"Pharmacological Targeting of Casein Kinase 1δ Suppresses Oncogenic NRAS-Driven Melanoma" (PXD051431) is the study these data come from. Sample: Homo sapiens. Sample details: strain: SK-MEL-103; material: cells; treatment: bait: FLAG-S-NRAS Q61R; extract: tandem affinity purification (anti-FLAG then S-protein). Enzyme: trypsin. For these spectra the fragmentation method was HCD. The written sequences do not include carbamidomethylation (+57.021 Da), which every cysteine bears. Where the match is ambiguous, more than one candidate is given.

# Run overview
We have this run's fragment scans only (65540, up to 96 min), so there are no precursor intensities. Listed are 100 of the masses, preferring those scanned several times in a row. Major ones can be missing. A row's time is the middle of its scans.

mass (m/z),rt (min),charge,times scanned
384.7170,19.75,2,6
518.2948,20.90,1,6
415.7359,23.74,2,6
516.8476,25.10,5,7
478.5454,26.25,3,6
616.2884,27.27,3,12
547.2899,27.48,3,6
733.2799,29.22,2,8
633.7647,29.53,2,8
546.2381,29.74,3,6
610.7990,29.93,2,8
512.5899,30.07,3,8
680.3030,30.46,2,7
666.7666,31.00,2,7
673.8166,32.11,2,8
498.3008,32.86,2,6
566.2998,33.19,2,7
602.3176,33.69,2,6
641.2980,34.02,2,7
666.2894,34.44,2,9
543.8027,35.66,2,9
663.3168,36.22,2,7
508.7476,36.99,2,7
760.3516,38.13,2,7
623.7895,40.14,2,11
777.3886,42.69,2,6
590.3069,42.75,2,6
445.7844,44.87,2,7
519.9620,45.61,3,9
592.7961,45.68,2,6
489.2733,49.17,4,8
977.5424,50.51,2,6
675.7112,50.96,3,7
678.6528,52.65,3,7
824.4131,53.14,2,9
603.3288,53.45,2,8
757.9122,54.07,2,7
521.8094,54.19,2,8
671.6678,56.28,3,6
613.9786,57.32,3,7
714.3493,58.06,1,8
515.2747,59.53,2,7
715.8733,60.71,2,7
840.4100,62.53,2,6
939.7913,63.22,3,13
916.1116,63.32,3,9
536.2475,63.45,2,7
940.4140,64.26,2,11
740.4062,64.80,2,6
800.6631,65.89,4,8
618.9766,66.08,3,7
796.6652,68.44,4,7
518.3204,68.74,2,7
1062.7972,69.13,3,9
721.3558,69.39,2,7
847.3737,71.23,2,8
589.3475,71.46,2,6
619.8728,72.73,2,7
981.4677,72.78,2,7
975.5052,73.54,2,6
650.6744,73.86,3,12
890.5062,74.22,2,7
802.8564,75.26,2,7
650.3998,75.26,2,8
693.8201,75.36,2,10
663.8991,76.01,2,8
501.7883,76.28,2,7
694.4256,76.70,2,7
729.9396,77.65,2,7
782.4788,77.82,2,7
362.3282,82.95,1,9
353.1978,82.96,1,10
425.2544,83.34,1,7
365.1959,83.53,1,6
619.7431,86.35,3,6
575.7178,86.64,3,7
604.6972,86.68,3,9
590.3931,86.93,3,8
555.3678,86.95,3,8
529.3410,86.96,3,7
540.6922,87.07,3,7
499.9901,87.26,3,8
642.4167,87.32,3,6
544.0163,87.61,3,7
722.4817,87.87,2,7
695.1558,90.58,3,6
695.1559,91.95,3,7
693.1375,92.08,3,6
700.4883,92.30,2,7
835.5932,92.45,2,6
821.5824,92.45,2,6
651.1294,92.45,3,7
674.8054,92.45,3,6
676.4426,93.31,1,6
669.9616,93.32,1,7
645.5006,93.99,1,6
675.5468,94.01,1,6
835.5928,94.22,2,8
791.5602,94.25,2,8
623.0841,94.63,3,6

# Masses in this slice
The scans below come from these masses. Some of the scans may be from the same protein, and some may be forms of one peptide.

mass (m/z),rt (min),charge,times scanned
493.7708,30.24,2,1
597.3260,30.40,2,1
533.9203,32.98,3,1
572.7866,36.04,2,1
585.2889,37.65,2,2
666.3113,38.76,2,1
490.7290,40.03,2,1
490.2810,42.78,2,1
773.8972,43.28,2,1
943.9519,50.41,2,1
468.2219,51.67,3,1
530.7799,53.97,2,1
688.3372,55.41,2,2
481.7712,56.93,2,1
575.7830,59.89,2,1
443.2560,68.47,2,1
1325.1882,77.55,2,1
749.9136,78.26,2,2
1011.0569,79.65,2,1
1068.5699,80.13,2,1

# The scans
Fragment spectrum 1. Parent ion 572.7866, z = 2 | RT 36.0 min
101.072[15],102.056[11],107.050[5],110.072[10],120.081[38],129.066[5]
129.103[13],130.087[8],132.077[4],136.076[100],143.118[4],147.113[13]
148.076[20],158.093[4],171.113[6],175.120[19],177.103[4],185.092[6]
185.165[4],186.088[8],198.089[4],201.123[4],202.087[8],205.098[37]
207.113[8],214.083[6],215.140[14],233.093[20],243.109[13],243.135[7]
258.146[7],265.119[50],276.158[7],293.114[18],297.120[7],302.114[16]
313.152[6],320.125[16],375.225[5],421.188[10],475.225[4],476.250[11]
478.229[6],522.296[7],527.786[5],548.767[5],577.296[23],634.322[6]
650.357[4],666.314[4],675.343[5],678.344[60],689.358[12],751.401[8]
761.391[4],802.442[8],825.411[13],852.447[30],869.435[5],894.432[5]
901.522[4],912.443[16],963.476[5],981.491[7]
Annotation: 147.113 is y1, 276.158 is y2, 375.225 is y3, 522.296 is y4, 650.357 is y5, 751.401 is y6, 852.447 is y7, 981.491 is y8, 293.114 is b2, 129.103 is y1-H2O, 130.087 is y1-NH3, 258.146 is y2-H2O, 963.476 is y8-H2O, 265.119 is a2, 476.250 is int(TQFV), 478.229 is int(TTQF), 101.072 is imm(Q), 102.056 is imm(E), 120.081 is imm(F), 136.076 is imm(Y)
Matches:
1. YETTQFVEK: firm, 99%

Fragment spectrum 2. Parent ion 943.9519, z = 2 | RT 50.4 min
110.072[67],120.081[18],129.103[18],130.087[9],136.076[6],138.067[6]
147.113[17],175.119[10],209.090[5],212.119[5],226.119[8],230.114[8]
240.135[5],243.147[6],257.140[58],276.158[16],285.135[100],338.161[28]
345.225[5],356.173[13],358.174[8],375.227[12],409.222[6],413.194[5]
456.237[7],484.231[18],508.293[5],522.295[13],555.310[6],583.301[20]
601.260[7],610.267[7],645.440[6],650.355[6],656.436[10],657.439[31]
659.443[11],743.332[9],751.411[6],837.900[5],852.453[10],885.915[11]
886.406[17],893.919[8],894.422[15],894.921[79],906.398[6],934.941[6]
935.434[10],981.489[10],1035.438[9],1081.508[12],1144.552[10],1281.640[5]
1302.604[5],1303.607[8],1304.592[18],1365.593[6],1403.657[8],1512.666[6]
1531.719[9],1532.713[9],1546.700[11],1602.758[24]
Against scan 1, this peptide measures about 742.33 Da heavier. The peaks in common include scan 1's y1, y2, y3, y4, y5, y6, y7 and y8. Moved by the same mass: that scan's b2 to 1035.438 (b9 here).
Annotation: 147.113 is y1, 276.158 is y2, 375.227 is y3, 522.295 is y4, 650.355 is y5, 751.411 is y6, 852.453 is y7, 981.489 is y8, 1144.552 is y9, 1304.592 is y10, 1403.657 is y11, 1531.719 is y13, 1602.758 is y14, 285.135 is b2, 356.173 is b3, 413.194 is b4, 484.231 is b5, 583.301 is b6, 743.332 is b7, 906.398 is b8, 1035.438 is b9, 1365.593 is b12, 1512.666 is b13, 129.103 is y1-H2O, 130.087 is y1-NH3, 338.161 is b3-H2O, 610.267 is b11-H2O²⁺, 257.140 is a2, 456.237 is a5, 555.310 is a6, 934.941 is precursor-H2O²⁺, 935.434 is precursor-NH3²⁺, 230.114 is int(TQ), 110.072 is imm(H), 120.081 is imm(F), 136.076 is imm(Y), 1532.713 is y13 isotope
Matches:
1. HFAGAVCYETTQFVEK: firm, 99%

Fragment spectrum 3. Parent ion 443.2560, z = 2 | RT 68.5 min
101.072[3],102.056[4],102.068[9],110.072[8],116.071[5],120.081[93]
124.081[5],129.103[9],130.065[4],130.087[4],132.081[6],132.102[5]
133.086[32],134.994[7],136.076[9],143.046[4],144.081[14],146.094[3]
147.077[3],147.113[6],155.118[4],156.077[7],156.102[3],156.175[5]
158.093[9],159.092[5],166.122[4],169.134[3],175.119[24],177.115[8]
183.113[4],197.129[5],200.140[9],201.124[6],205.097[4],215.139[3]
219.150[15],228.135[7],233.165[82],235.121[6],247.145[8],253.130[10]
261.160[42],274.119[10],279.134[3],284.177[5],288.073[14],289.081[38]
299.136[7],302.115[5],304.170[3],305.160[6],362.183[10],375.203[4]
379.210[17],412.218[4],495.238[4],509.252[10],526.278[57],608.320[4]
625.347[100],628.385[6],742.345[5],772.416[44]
Annotation: 175.119 is y1, 379.210 is y3, 526.278 is y4, 625.347 is y5, 772.416 is y6, 261.160 is b2, 158.093 is y1-NH3, 305.160 is y2-NH3, 362.183 is y3-NH3, 509.252 is y4-NH3, 608.320 is y5-NH3, 233.165 is a2, 205.097 is int(FG), 219.150 is int(FV-CO), 247.145 is int(FV), 120.081 is imm(F)
Matches:
1. IFVFGFR: firm, 99%

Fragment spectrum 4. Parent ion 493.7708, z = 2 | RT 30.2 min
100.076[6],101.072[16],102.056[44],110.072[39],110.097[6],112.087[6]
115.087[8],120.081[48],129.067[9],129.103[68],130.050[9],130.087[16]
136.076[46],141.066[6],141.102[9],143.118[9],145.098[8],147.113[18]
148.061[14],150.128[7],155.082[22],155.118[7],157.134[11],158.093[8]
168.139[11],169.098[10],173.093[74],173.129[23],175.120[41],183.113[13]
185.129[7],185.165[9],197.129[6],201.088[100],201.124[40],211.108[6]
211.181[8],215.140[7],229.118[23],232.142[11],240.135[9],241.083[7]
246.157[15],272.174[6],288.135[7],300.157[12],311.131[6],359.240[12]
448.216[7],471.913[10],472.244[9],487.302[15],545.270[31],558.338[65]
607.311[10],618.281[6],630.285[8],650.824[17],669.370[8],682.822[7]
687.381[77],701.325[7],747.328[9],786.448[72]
Annotation: 175.120 is y1, 246.157 is y2, 359.240 is y3, 487.302 is y4, 558.338 is y5, 687.381 is y6, 786.448 is y7, 201.088 is b2, 300.157 is b3, 158.093 is y1-NH3, 669.370 is y6-H2O, 173.093 is a2, 101.072 is imm(Q), 102.056 is imm(E), 112.087 is imm(R-NH3)
Matches:
1. AEVEAQLAR: firm, 99%

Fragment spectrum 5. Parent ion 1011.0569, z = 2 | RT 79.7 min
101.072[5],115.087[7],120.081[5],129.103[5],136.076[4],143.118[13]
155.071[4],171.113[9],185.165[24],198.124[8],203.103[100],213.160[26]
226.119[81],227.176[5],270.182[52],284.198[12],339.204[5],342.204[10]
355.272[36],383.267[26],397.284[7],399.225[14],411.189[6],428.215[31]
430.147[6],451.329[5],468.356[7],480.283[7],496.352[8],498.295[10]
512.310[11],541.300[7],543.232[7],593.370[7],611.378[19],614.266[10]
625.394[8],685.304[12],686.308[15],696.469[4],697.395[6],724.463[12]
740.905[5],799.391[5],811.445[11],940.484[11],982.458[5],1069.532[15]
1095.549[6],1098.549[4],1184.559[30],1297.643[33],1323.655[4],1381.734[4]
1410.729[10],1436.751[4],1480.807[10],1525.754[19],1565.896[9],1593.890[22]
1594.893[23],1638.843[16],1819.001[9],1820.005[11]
Annotation: 203.103 is y2, 428.215 is y4, 541.300 is y5, 697.395 is y6, 811.445 is y7, 940.484 is y8, 1069.532 is y9, 1184.559 is y10, 1297.643 is y11, 1410.729 is y12, 1525.754 is y13, 1638.843 is y14, 213.160 is b2, 270.182 is b3, 383.267 is b4, 496.352 is b5, 611.378 is b6, 724.463 is b7, 1480.807 is b13, 740.905 is b13²⁺, 1593.890 is b14, 1819.001 is b16, 411.189 is y4-NH3, 593.370 is b6-H2O, 185.165 is a2, 355.272 is a4, 468.356 is a5, 696.469 is a7, 1565.896 is a14, 143.118 is int(GI-CO), 171.113 is int(GI), 198.124 is int(PQ-CO), 226.119 is int(PQ), 227.176 is int(IL), 284.198 is int(GIL), 339.204 is int(LPQ), 342.204 is int(ILD), 399.225 is int(GILD), 101.072 is imm(Q), 1594.893 is b14 isotope, 1820.005 is b16 isotope
Matches:
1. LVGILDILDEENRLPQPS: firm, 99%

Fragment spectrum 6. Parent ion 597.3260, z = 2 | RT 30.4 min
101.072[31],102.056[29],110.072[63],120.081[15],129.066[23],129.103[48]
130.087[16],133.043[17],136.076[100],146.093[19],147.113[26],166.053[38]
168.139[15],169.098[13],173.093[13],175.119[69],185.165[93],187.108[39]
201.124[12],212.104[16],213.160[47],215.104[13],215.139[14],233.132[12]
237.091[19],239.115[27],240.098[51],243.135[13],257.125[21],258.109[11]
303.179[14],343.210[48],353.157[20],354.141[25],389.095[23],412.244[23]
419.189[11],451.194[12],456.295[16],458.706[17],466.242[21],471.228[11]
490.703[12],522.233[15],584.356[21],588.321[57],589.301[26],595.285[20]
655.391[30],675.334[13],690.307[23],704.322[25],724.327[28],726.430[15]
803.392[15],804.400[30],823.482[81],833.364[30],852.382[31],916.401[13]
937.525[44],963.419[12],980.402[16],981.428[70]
Annotation: 175.119 is y1, 343.210 is y3, 456.295 is y4, 584.356 is y5, 655.391 is y6, 726.430 is y7, 823.482 is y8, 412.244 is y8²⁺, 937.525 is y9, 257.125 is b2, 239.115 is b2-H2O, 240.098 is b2-NH3, 353.157 is b3-H2O, 354.141 is b3-NH3, 451.194 is b4-NH3, 522.233 is b5-NH3, 101.072 is a1, 588.321 is precursor-H2O²⁺
Matches:
1. QQNPAAQIPAR: firm, 99%

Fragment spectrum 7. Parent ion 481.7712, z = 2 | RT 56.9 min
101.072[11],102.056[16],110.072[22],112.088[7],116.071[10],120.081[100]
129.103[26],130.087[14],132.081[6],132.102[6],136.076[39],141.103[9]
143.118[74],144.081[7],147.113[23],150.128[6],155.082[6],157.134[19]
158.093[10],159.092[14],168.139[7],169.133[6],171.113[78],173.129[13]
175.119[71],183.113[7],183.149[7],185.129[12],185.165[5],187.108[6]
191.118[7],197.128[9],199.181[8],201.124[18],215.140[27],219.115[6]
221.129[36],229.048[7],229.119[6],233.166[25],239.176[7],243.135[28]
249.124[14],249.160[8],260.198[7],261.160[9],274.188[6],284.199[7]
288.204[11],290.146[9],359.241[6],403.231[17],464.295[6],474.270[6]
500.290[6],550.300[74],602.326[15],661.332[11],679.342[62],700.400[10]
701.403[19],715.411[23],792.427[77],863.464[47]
Annotation: 175.119 is y1, 290.146 is y2, 403.231 is y3, 550.300 is y4, 679.342 is y5, 792.427 is y6, 863.464 is y7, 171.113 is b2, 284.199 is b3, 158.093 is y1-NH3, 661.332 is y5-H2O, 143.118 is a2, 157.134 is int(AL-CO), 185.129 is int(AL), 201.124 is int(LD-CO), 215.140 is int(LE-CO), 229.119 is int(LD), 233.166 is int(FL-CO), 243.135 is int(LE), 261.160 is int(FL), 102.056 is imm(E), 112.088 is imm(R-NH3), 120.081 is imm(F)
Matches:
1. VALEFLDR: firm, 99%

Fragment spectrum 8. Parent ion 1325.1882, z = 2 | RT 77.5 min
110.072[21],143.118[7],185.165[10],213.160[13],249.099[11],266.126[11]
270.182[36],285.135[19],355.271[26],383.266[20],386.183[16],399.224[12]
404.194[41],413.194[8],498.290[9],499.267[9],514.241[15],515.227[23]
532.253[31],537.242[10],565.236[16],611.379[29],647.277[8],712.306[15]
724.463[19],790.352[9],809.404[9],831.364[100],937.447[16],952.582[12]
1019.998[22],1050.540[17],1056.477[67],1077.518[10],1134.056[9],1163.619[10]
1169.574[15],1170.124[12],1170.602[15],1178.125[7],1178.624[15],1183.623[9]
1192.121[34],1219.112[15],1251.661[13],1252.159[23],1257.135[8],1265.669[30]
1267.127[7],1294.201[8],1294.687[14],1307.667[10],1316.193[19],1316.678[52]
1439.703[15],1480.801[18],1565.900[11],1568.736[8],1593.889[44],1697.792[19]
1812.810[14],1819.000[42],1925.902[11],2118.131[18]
Compared with scan 5, the neutral mass is about 628.26 Da heavier. The peaks in common include that scan's b2, b3, b4, b6, b7, b13, b14 and b16. Shifted by that mass: that scan's y2 to 831.364 (y7 here), y4 to 1056.477 (y9 here), y7 to 1439.703 (y12 here), y8 to 1568.736 (y13 here), y9 to 1697.792 (y14 here).
Annotation: 404.194 is y3, 532.253 is y4, 647.277 is y5, 831.364 is y7, 1056.477 is y9, 1439.703 is y12, 1568.736 is y13, 1697.792 is y14, 1812.810 is y15, 1925.902 is y16, 1019.998 is y17²⁺, 1077.518 is y18²⁺, 1134.056 is y19²⁺, 1219.112 is y21²⁺, 213.160 is b2, 270.182 is b3, 383.266 is b4, 611.379 is b6, 724.463 is b7, 952.582 is b9, 1480.801 is b13, 1593.889 is b14, 1819.000 is b16, 2118.131 is b19, 1192.121 is b21²⁺, 386.183 is y3-H2O, 514.241 is y4-H2O, 515.227 is y4-NH3, 1307.667 is b12-NH3, 1257.135 is b22-NH3²⁺, 185.165 is a2, 355.271 is a4, 1565.900 is a14, 1316.678 is precursor-NH3²⁺, 266.126 is int(QH), 285.135 is int(HF), 399.224 is int(GILD), 413.194 is int(QHF), 565.236 is int(PSDQH), 712.306 is int(PSDQHF), 110.072 is imm(H)
Matches:
1. LVGILDILDEENRLPQPSDQHFT: firm, 99%

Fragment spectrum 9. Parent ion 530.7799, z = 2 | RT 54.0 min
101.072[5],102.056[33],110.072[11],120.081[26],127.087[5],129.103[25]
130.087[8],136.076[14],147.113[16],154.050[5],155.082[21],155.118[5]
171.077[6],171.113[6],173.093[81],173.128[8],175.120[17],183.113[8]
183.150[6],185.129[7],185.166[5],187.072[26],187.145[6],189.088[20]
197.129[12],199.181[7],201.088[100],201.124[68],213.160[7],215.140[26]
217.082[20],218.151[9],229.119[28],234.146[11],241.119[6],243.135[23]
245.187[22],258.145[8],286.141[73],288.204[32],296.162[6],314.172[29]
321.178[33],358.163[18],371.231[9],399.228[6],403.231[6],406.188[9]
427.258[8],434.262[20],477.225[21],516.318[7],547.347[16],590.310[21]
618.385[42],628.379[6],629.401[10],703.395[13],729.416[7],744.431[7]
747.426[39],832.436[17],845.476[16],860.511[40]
Annotation: 175.120 is y1, 406.188 is y3, 477.225 is y4, 590.310 is y5, 703.395 is y6, 832.436 is y7, 229.119 is b2, 358.163 is b3, 201.124 is a2, 102.056 is imm(E)
Matches:
1. DIELLAACR: good, 90%

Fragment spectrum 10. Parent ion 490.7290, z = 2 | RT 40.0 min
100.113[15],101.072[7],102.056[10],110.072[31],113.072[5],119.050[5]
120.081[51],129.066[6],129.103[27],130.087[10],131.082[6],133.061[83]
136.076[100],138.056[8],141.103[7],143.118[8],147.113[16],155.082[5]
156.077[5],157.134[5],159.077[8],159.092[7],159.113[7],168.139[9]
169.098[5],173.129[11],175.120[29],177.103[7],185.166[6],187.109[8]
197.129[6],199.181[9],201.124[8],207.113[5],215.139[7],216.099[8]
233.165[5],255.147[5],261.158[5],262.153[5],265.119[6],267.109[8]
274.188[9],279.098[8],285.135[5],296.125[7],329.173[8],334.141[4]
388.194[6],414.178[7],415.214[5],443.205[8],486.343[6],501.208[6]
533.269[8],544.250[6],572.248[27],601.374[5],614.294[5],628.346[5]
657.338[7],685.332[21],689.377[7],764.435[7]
Annotation: 133.061 is y1, 296.125 is y2, 159.077 is b2, 443.205 is b4, 572.248 is b5, 685.332 is b6, 279.098 is y2-NH3, 131.082 is a2, 544.250 is a5, 657.338 is a6, 267.109 is int(HE), 285.135 is int(FH), 414.178 is int(FHE), 501.208 is int(SFHE), 102.056 is imm(E), 110.072 is imm(H), 120.081 is imm(F), 136.076 is imm(Y)
Matches:
1. ASFHELYN: firm, 98%

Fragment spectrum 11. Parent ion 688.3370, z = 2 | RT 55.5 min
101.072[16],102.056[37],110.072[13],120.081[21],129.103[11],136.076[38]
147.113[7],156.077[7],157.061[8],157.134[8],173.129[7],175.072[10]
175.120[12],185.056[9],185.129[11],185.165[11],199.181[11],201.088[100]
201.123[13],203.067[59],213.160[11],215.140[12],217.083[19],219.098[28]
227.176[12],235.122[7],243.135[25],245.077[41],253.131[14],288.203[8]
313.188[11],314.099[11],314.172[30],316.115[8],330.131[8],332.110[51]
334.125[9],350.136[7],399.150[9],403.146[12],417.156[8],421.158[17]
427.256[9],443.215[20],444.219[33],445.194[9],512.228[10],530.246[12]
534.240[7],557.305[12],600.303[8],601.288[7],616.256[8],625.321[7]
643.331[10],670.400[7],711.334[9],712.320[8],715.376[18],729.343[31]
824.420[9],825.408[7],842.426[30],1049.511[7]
Annotation: 219.098 is y2, 334.125 is y3, 421.158 is y4, 534.240 is y5, 185.129 is b2, 313.188 is b3, 600.303 is b6, 729.343 is b7, 842.426 is b8, 201.088 is y2-H2O, 316.115 is y3-H2O, 403.146 is y4-H2O, 711.334 is b7-H2O, 712.320 is b7-NH3, 824.420 is b8-H2O, 825.408 is b8-NH3, 157.134 is a2, 314.099 is int(SDE-H2O), 314.172 is int(AEL), 330.131 is int(EAE), 332.110 is int(SDE), 427.256 is int(AELI), 443.215 is int(EAEL), 445.194 is int(ISDE), 101.072 is imm(Q), 102.056 is imm(E)
Matches:
1. IAQSEAELISDEA: firm, 99%

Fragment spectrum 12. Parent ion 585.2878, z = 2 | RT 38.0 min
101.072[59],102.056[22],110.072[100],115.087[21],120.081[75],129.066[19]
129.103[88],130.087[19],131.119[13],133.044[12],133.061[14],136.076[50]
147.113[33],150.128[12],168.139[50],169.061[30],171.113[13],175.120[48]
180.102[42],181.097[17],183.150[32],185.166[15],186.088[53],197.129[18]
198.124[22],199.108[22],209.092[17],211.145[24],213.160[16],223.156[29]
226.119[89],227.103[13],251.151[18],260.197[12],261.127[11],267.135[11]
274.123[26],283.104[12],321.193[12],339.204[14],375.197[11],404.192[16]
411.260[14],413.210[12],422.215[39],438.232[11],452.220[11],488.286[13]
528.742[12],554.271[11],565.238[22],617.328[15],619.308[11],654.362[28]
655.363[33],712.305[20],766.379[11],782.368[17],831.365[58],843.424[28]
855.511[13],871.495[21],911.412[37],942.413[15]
Against scan 8, this peptide measures about 1479.80 Da lighter. The peaks in common include scan 8's y3 and y7. Moved by the same mass, divided by the ion's charge: scan 8's b16 to 339.204 (b3 here), b21²⁺ to 452.220 (b8²⁺ here).
Annotation: 267.135 is y2, 404.192 is y3, 831.365 is y7, 528.742 is y9²⁺, 211.145 is b2, 339.204 is b3, 766.379 is b7, 452.220 is b8²⁺, 102.056 is y1-H2O, 321.193 is b3-H2O, 183.150 is a2, 565.238 is int(PSDQH), 712.305 is int(PSDQHF), 101.072 is imm(Q), 110.072 is imm(H), 120.081 is imm(F)
Matches:
1. LPQPSDQHFT: fair, 65%
2. something else: speculative, 35%

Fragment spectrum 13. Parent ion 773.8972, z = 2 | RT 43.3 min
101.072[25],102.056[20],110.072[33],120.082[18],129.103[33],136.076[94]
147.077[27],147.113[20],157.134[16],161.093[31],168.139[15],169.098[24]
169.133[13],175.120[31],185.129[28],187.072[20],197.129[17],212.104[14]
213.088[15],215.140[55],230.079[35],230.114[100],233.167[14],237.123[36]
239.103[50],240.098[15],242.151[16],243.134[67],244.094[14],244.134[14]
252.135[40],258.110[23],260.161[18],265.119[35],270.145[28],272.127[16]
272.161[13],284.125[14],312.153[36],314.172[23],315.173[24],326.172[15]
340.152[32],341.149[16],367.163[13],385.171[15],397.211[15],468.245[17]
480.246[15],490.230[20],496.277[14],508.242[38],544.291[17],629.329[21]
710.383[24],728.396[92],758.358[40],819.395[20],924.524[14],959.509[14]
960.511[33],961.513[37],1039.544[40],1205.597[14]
Annotation: 239.103 is y2, 340.152 is y3, 508.242 is y5, 819.395 is y8, 243.134 is b2, 629.329 is b6, 728.396 is b7, 924.524 is b9, 1039.544 is b10, 490.230 is y5-H2O, 710.383 is b7-H2O, 215.140 is a2, 272.161 is a3, 252.135 is int(PAT-H2O), 270.145 is int(PAT), 284.125 is int(DPA), 385.171 is int(DPAT), 480.246 is int(PVDPA), 102.056 is imm(E), 136.076 is imm(Y)
Matches:
1. IEGSNKVPVDPATYG: firm, 99%

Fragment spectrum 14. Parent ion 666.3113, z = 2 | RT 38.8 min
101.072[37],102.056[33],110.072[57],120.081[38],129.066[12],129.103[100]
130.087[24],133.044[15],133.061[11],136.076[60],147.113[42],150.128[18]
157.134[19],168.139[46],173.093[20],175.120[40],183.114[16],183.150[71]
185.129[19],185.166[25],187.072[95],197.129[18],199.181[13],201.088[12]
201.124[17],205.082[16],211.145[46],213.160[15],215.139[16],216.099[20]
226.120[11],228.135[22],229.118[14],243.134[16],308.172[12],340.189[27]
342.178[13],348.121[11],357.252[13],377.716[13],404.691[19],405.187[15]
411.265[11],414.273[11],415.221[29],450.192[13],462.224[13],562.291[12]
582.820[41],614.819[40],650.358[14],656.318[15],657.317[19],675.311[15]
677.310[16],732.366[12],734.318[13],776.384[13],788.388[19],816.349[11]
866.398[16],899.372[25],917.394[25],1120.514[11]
Annotation: 205.082 is y2, 415.221 is y4, 308.172 is b3, 656.318 is b6, 816.349 is b7, 917.394 is b8, 187.072 is y2-H2O, 450.192 is b8-H2O²⁺, 340.189 is int(PIE), 102.056 is imm(E), 110.072 is imm(H), 120.081 is imm(F), 133.044 is imm(C(cam))
Matches:
1. VAHSFNCTPIEG: fair, 80%
2. something else: speculative, 20%

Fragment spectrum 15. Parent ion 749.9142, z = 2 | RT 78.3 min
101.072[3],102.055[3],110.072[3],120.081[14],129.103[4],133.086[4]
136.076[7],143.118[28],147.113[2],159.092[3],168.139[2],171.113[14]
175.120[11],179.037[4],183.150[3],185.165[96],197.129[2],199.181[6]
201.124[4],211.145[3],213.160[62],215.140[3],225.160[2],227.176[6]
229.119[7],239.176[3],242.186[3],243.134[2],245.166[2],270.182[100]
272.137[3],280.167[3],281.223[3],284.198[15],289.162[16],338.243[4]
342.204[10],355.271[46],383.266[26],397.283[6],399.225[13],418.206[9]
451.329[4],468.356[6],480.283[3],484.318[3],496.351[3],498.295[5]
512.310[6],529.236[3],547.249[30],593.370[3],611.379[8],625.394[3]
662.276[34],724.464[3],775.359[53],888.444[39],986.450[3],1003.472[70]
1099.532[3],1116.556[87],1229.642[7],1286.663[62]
Against scan 5, the neutral mass is about 522.29 Da lighter. Shared peaks include scan 5's b2, b3, b4, b5, b6 and b7. Moved by the same mass: scan 5's y7 to 289.162 (y2 here), y8 to 418.206 (y3 here), y9 to 547.249 (y4 here), y10 to 662.276 (y5 here), y11 to 775.359 (y6 here).
Annotation: 175.120 is y1, 289.162 is y2, 418.206 is y3, 547.249 is y4, 662.276 is y5, 775.359 is y6, 888.444 is y7, 1003.472 is y8, 1116.556 is y9, 1229.642 is y10, 1286.663 is y11, 213.160 is b2, 270.182 is b3, 383.266 is b4, 496.351 is b5, 611.379 is b6, 724.464 is b7, 272.137 is y2-NH3, 529.236 is y4-H2O, 986.450 is y8-NH3, 1099.532 is y9-NH3, 593.370 is b6-H2O, 185.165 is a2, 242.186 is a3, 355.271 is a4, 468.356 is a5, 143.118 is int(GI-CO), 171.113 is int(GI), 199.181 is int(IL-CO), 201.124 is int(LD-CO), 227.176 is int(IL), 229.119 is int(LD), 284.198 is int(GIL), 342.204 is int(ILD), 399.225 is int(GILD), 102.055 is imm(E)
Matches:
1. LVGILDILDEENR: firm, 99%

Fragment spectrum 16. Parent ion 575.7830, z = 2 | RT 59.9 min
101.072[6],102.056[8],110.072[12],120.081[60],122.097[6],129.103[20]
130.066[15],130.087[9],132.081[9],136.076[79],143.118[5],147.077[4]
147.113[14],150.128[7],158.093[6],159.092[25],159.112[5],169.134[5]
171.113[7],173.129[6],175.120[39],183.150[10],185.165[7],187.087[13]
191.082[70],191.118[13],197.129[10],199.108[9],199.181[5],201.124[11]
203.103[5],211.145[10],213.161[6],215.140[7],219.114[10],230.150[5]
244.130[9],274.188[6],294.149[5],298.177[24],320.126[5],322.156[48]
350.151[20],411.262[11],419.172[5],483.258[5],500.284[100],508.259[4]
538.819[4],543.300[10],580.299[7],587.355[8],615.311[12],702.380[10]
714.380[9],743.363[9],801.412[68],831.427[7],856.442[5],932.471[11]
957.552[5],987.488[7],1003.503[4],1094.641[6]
Annotation: 175.120 is y1, 500.284 is y4, 615.311 is y5, 714.380 is y6, 801.412 is y7, 987.488 is y8, 350.151 is b2, 158.093 is y1-NH3, 483.258 is y4-NH3, 419.172 is b3-H2O, 322.156 is a2, 183.150 is int(PL-CO), 211.145 is int(PL), 136.076 is imm(Y), 159.092 is imm(W)
Matches:
1. YWSVDPLDR: firm, 99%

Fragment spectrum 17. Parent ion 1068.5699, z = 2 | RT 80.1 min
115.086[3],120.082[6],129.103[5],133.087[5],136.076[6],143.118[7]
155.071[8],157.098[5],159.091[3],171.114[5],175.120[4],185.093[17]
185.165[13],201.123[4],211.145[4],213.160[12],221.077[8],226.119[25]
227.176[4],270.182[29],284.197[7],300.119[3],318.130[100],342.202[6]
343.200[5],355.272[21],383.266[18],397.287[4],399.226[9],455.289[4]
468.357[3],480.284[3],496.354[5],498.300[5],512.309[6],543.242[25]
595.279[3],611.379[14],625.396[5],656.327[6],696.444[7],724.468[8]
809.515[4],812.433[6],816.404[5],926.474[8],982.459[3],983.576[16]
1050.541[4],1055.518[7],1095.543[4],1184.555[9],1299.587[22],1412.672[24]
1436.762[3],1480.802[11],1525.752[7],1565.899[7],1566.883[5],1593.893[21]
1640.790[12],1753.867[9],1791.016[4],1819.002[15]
Compared with scan 5, this peptide measures about 115.03 Da heavier. Recurring here: scan 5's b3, b4, b5, b6, b7, b13, b14 and b16. Moved by the same mass: scan 5's y2 to 318.130 (y3 here), y4 to 543.242 (y5 here), y5 to 656.327 (y6 here), y6 to 812.433 (y7 here), y7 to 926.474 (y8 here).
Annotation: 221.077 is y2, 318.130 is y3, 543.242 is y5, 656.327 is y6, 812.433 is y7, 926.474 is y8, 1055.518 is y9, 1184.555 is y10, 1299.587 is y11, 1412.672 is y12, 1525.752 is y13, 1640.790 is y14, 1753.867 is y15, 213.160 is b2, 270.182 is b3, 383.266 is b4, 496.354 is b5, 611.379 is b6, 724.468 is b7, 1480.802 is b13, 1593.893 is b14, 1819.002 is b16, 300.119 is y3-H2O, 185.165 is a2, 355.272 is a4, 468.357 is a5, 1565.899 is a14, 1791.016 is a16, 129.103 is int(VG-CO), 143.118 is int(GI-CO), 157.098 is int(VG), 171.114 is int(GI), 185.093 is int(PS), 211.145 is int(LP), 226.119 is int(PQ), 227.176 is int(IL), 284.197 is int(GIL), 342.202 is int(ILD), 399.226 is int(GILD), 455.289 is int(ILDI)
Matches:
1. LVGILDILDEENRLPQPSD: firm, 99%

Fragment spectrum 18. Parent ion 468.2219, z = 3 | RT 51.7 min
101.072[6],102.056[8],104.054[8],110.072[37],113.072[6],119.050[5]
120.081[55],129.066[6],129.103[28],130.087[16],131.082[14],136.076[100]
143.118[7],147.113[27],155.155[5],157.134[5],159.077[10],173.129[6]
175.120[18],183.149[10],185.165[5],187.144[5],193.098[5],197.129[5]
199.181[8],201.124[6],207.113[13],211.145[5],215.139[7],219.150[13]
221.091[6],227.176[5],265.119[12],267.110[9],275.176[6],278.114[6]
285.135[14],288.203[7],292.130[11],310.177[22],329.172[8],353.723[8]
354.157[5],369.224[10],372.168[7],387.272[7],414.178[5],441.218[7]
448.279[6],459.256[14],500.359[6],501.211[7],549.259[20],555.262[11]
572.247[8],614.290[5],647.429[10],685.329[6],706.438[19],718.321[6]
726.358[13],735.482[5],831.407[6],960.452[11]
Compared with scan 10, the neutral mass is about 422.20 Da heavier. Shared peaks include scan 10's b2, b5 and b6. Moved by the same mass: that scan's y1 to 555.262 (y4 here), y2 to 718.321 (y5 here).
Annotation: 147.113 is y1, 310.177 is y2, 441.218 is y3, 555.262 is y4, 718.321 is y5, 831.407 is y6, 960.452 is y7, 549.259 is y8²⁺, 159.077 is b2, 572.247 is b5, 685.329 is b6, 129.103 is y1-H2O, 130.087 is y1-NH3, 131.082 is a2, 267.110 is int(HE), 278.114 is int(YN), 285.135 is int(FH), 354.157 is int(SFH-H2O), 372.168 is int(SFH), 414.178 is int(FHE), 501.211 is int(SFHE), 102.056 is imm(E), 104.054 is imm(M), 110.072 is imm(H), 120.081 is imm(F), 136.076 is imm(Y)
Matches:
1. ASFHELYNMYK: firm, 99%

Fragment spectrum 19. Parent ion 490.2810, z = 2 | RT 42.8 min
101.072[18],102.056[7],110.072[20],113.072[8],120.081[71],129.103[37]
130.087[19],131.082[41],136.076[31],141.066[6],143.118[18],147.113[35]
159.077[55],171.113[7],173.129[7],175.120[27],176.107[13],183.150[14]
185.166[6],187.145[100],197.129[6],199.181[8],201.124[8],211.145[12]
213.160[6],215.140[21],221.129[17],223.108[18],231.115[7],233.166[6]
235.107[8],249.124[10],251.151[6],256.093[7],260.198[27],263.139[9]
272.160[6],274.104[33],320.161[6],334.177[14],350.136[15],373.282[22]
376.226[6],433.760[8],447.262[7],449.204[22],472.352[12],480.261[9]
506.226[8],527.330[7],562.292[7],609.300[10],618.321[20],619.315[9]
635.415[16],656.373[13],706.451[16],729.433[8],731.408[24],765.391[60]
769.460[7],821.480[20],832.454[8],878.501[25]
Annotation: 147.113 is y1, 260.198 is y2, 373.282 is y3, 472.352 is y4, 635.415 is y5, 706.451 is y6, 821.480 is y7, 878.501 is y8, 159.077 is b2, 274.104 is b3, 129.103 is y1-H2O, 130.087 is y1-NH3, 141.066 is b2-H2O, 256.093 is b3-H2O, 131.082 is a2, 334.177 is int(AYV), 350.136 is int(DAY), 376.226 is int(YVI), 447.262 is int(AYVI), 449.204 is int(DAYV), 136.076 is imm(Y)
Matches:
1. TGDAYVILK: firm, 99%

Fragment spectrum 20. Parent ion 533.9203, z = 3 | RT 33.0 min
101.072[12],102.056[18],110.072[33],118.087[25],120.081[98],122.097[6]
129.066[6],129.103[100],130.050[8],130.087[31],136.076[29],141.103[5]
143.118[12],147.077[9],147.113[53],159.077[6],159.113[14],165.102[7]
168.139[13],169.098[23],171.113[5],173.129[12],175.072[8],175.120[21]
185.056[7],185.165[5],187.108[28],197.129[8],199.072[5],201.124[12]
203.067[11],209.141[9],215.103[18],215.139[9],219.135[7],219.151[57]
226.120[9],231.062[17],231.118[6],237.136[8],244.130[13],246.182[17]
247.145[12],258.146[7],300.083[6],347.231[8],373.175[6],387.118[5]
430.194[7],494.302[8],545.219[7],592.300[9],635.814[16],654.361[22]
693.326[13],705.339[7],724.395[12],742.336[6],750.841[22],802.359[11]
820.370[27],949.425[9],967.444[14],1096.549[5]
Annotation: 147.113 is y1, 246.182 is y2, 347.231 is y3, 494.302 is y4, 724.395 is y6, 1096.549 is y9, 592.300 is y10²⁺, 635.814 is y11²⁺, 693.326 is y12²⁺, 750.841 is y13²⁺, 215.103 is b2, 129.103 is y1-H2O, 130.087 is y1-NH3, 742.336 is y13-NH3²⁺, 545.219 is b10-NH3²⁺, 187.108 is a2, 373.175 is int(EDK), 102.056 is imm(E), 120.081 is imm(F)
Matches:
1. VDDSSEDKTEFTVK: firm, 99%

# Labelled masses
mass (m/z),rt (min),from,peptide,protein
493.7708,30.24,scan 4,AEVEAQLAR,MYO6
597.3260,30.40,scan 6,QQNPAAQIPAR,MYO6
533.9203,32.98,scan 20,VDDSSEDKTEFTVK,AARS1
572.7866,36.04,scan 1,YETTQFVEK,MYO6
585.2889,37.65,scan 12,LPQPSDQHFT (uncertain),"MYO6, if the peptide is right"
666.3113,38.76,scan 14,VAHSFNCTPIEG (uncertain),"PA2G4, if the peptide is right"
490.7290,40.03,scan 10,ASFHELYN,MYO6
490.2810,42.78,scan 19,TGDAYVILK,GSN
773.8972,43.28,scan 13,IEGSNKVPVDPATYG,GSN
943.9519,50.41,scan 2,HFAGAVCYETTQFVEK,MYO6
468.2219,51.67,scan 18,ASFHELYNMYK,MYO6
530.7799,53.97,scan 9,DIELLAACR,MYO6
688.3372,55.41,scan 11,IAQSEAELISDEA,MYO6
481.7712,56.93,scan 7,VALEFLDR,FLNB (or a close relative)
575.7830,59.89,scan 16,YWSVDPLDR,GSN
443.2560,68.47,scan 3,IFVFGFR,RPS24
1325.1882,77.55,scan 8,LVGILDILDEENRLPQPSDQHFT,MYO6
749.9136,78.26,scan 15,LVGILDILDEENR,MYO6
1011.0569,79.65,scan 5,LVGILDILDEENRLPQPS,MYO6
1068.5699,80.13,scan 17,LVGILDILDEENRLPQPSD,MYO6

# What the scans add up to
- Scans 1, 2, 4, 5, 6, 8, 9, 10, 11, 15, 17 and 18: 12 peptides of Unconventional myosin-VI (MYO6, Q9UM54). These scans cover residues 522-544, 581-596, 709-719, 983-991, 1016-1028, 1103-1111 and 1157-1167 of its 1294 residues. Scan 12 may belong here too.
- Scans 13, 16 and 19: 3 peptides of Gelsolin (GSN, P06396). These scans cover residues 91-99, 452-466 and 767-775 of its 782 residues.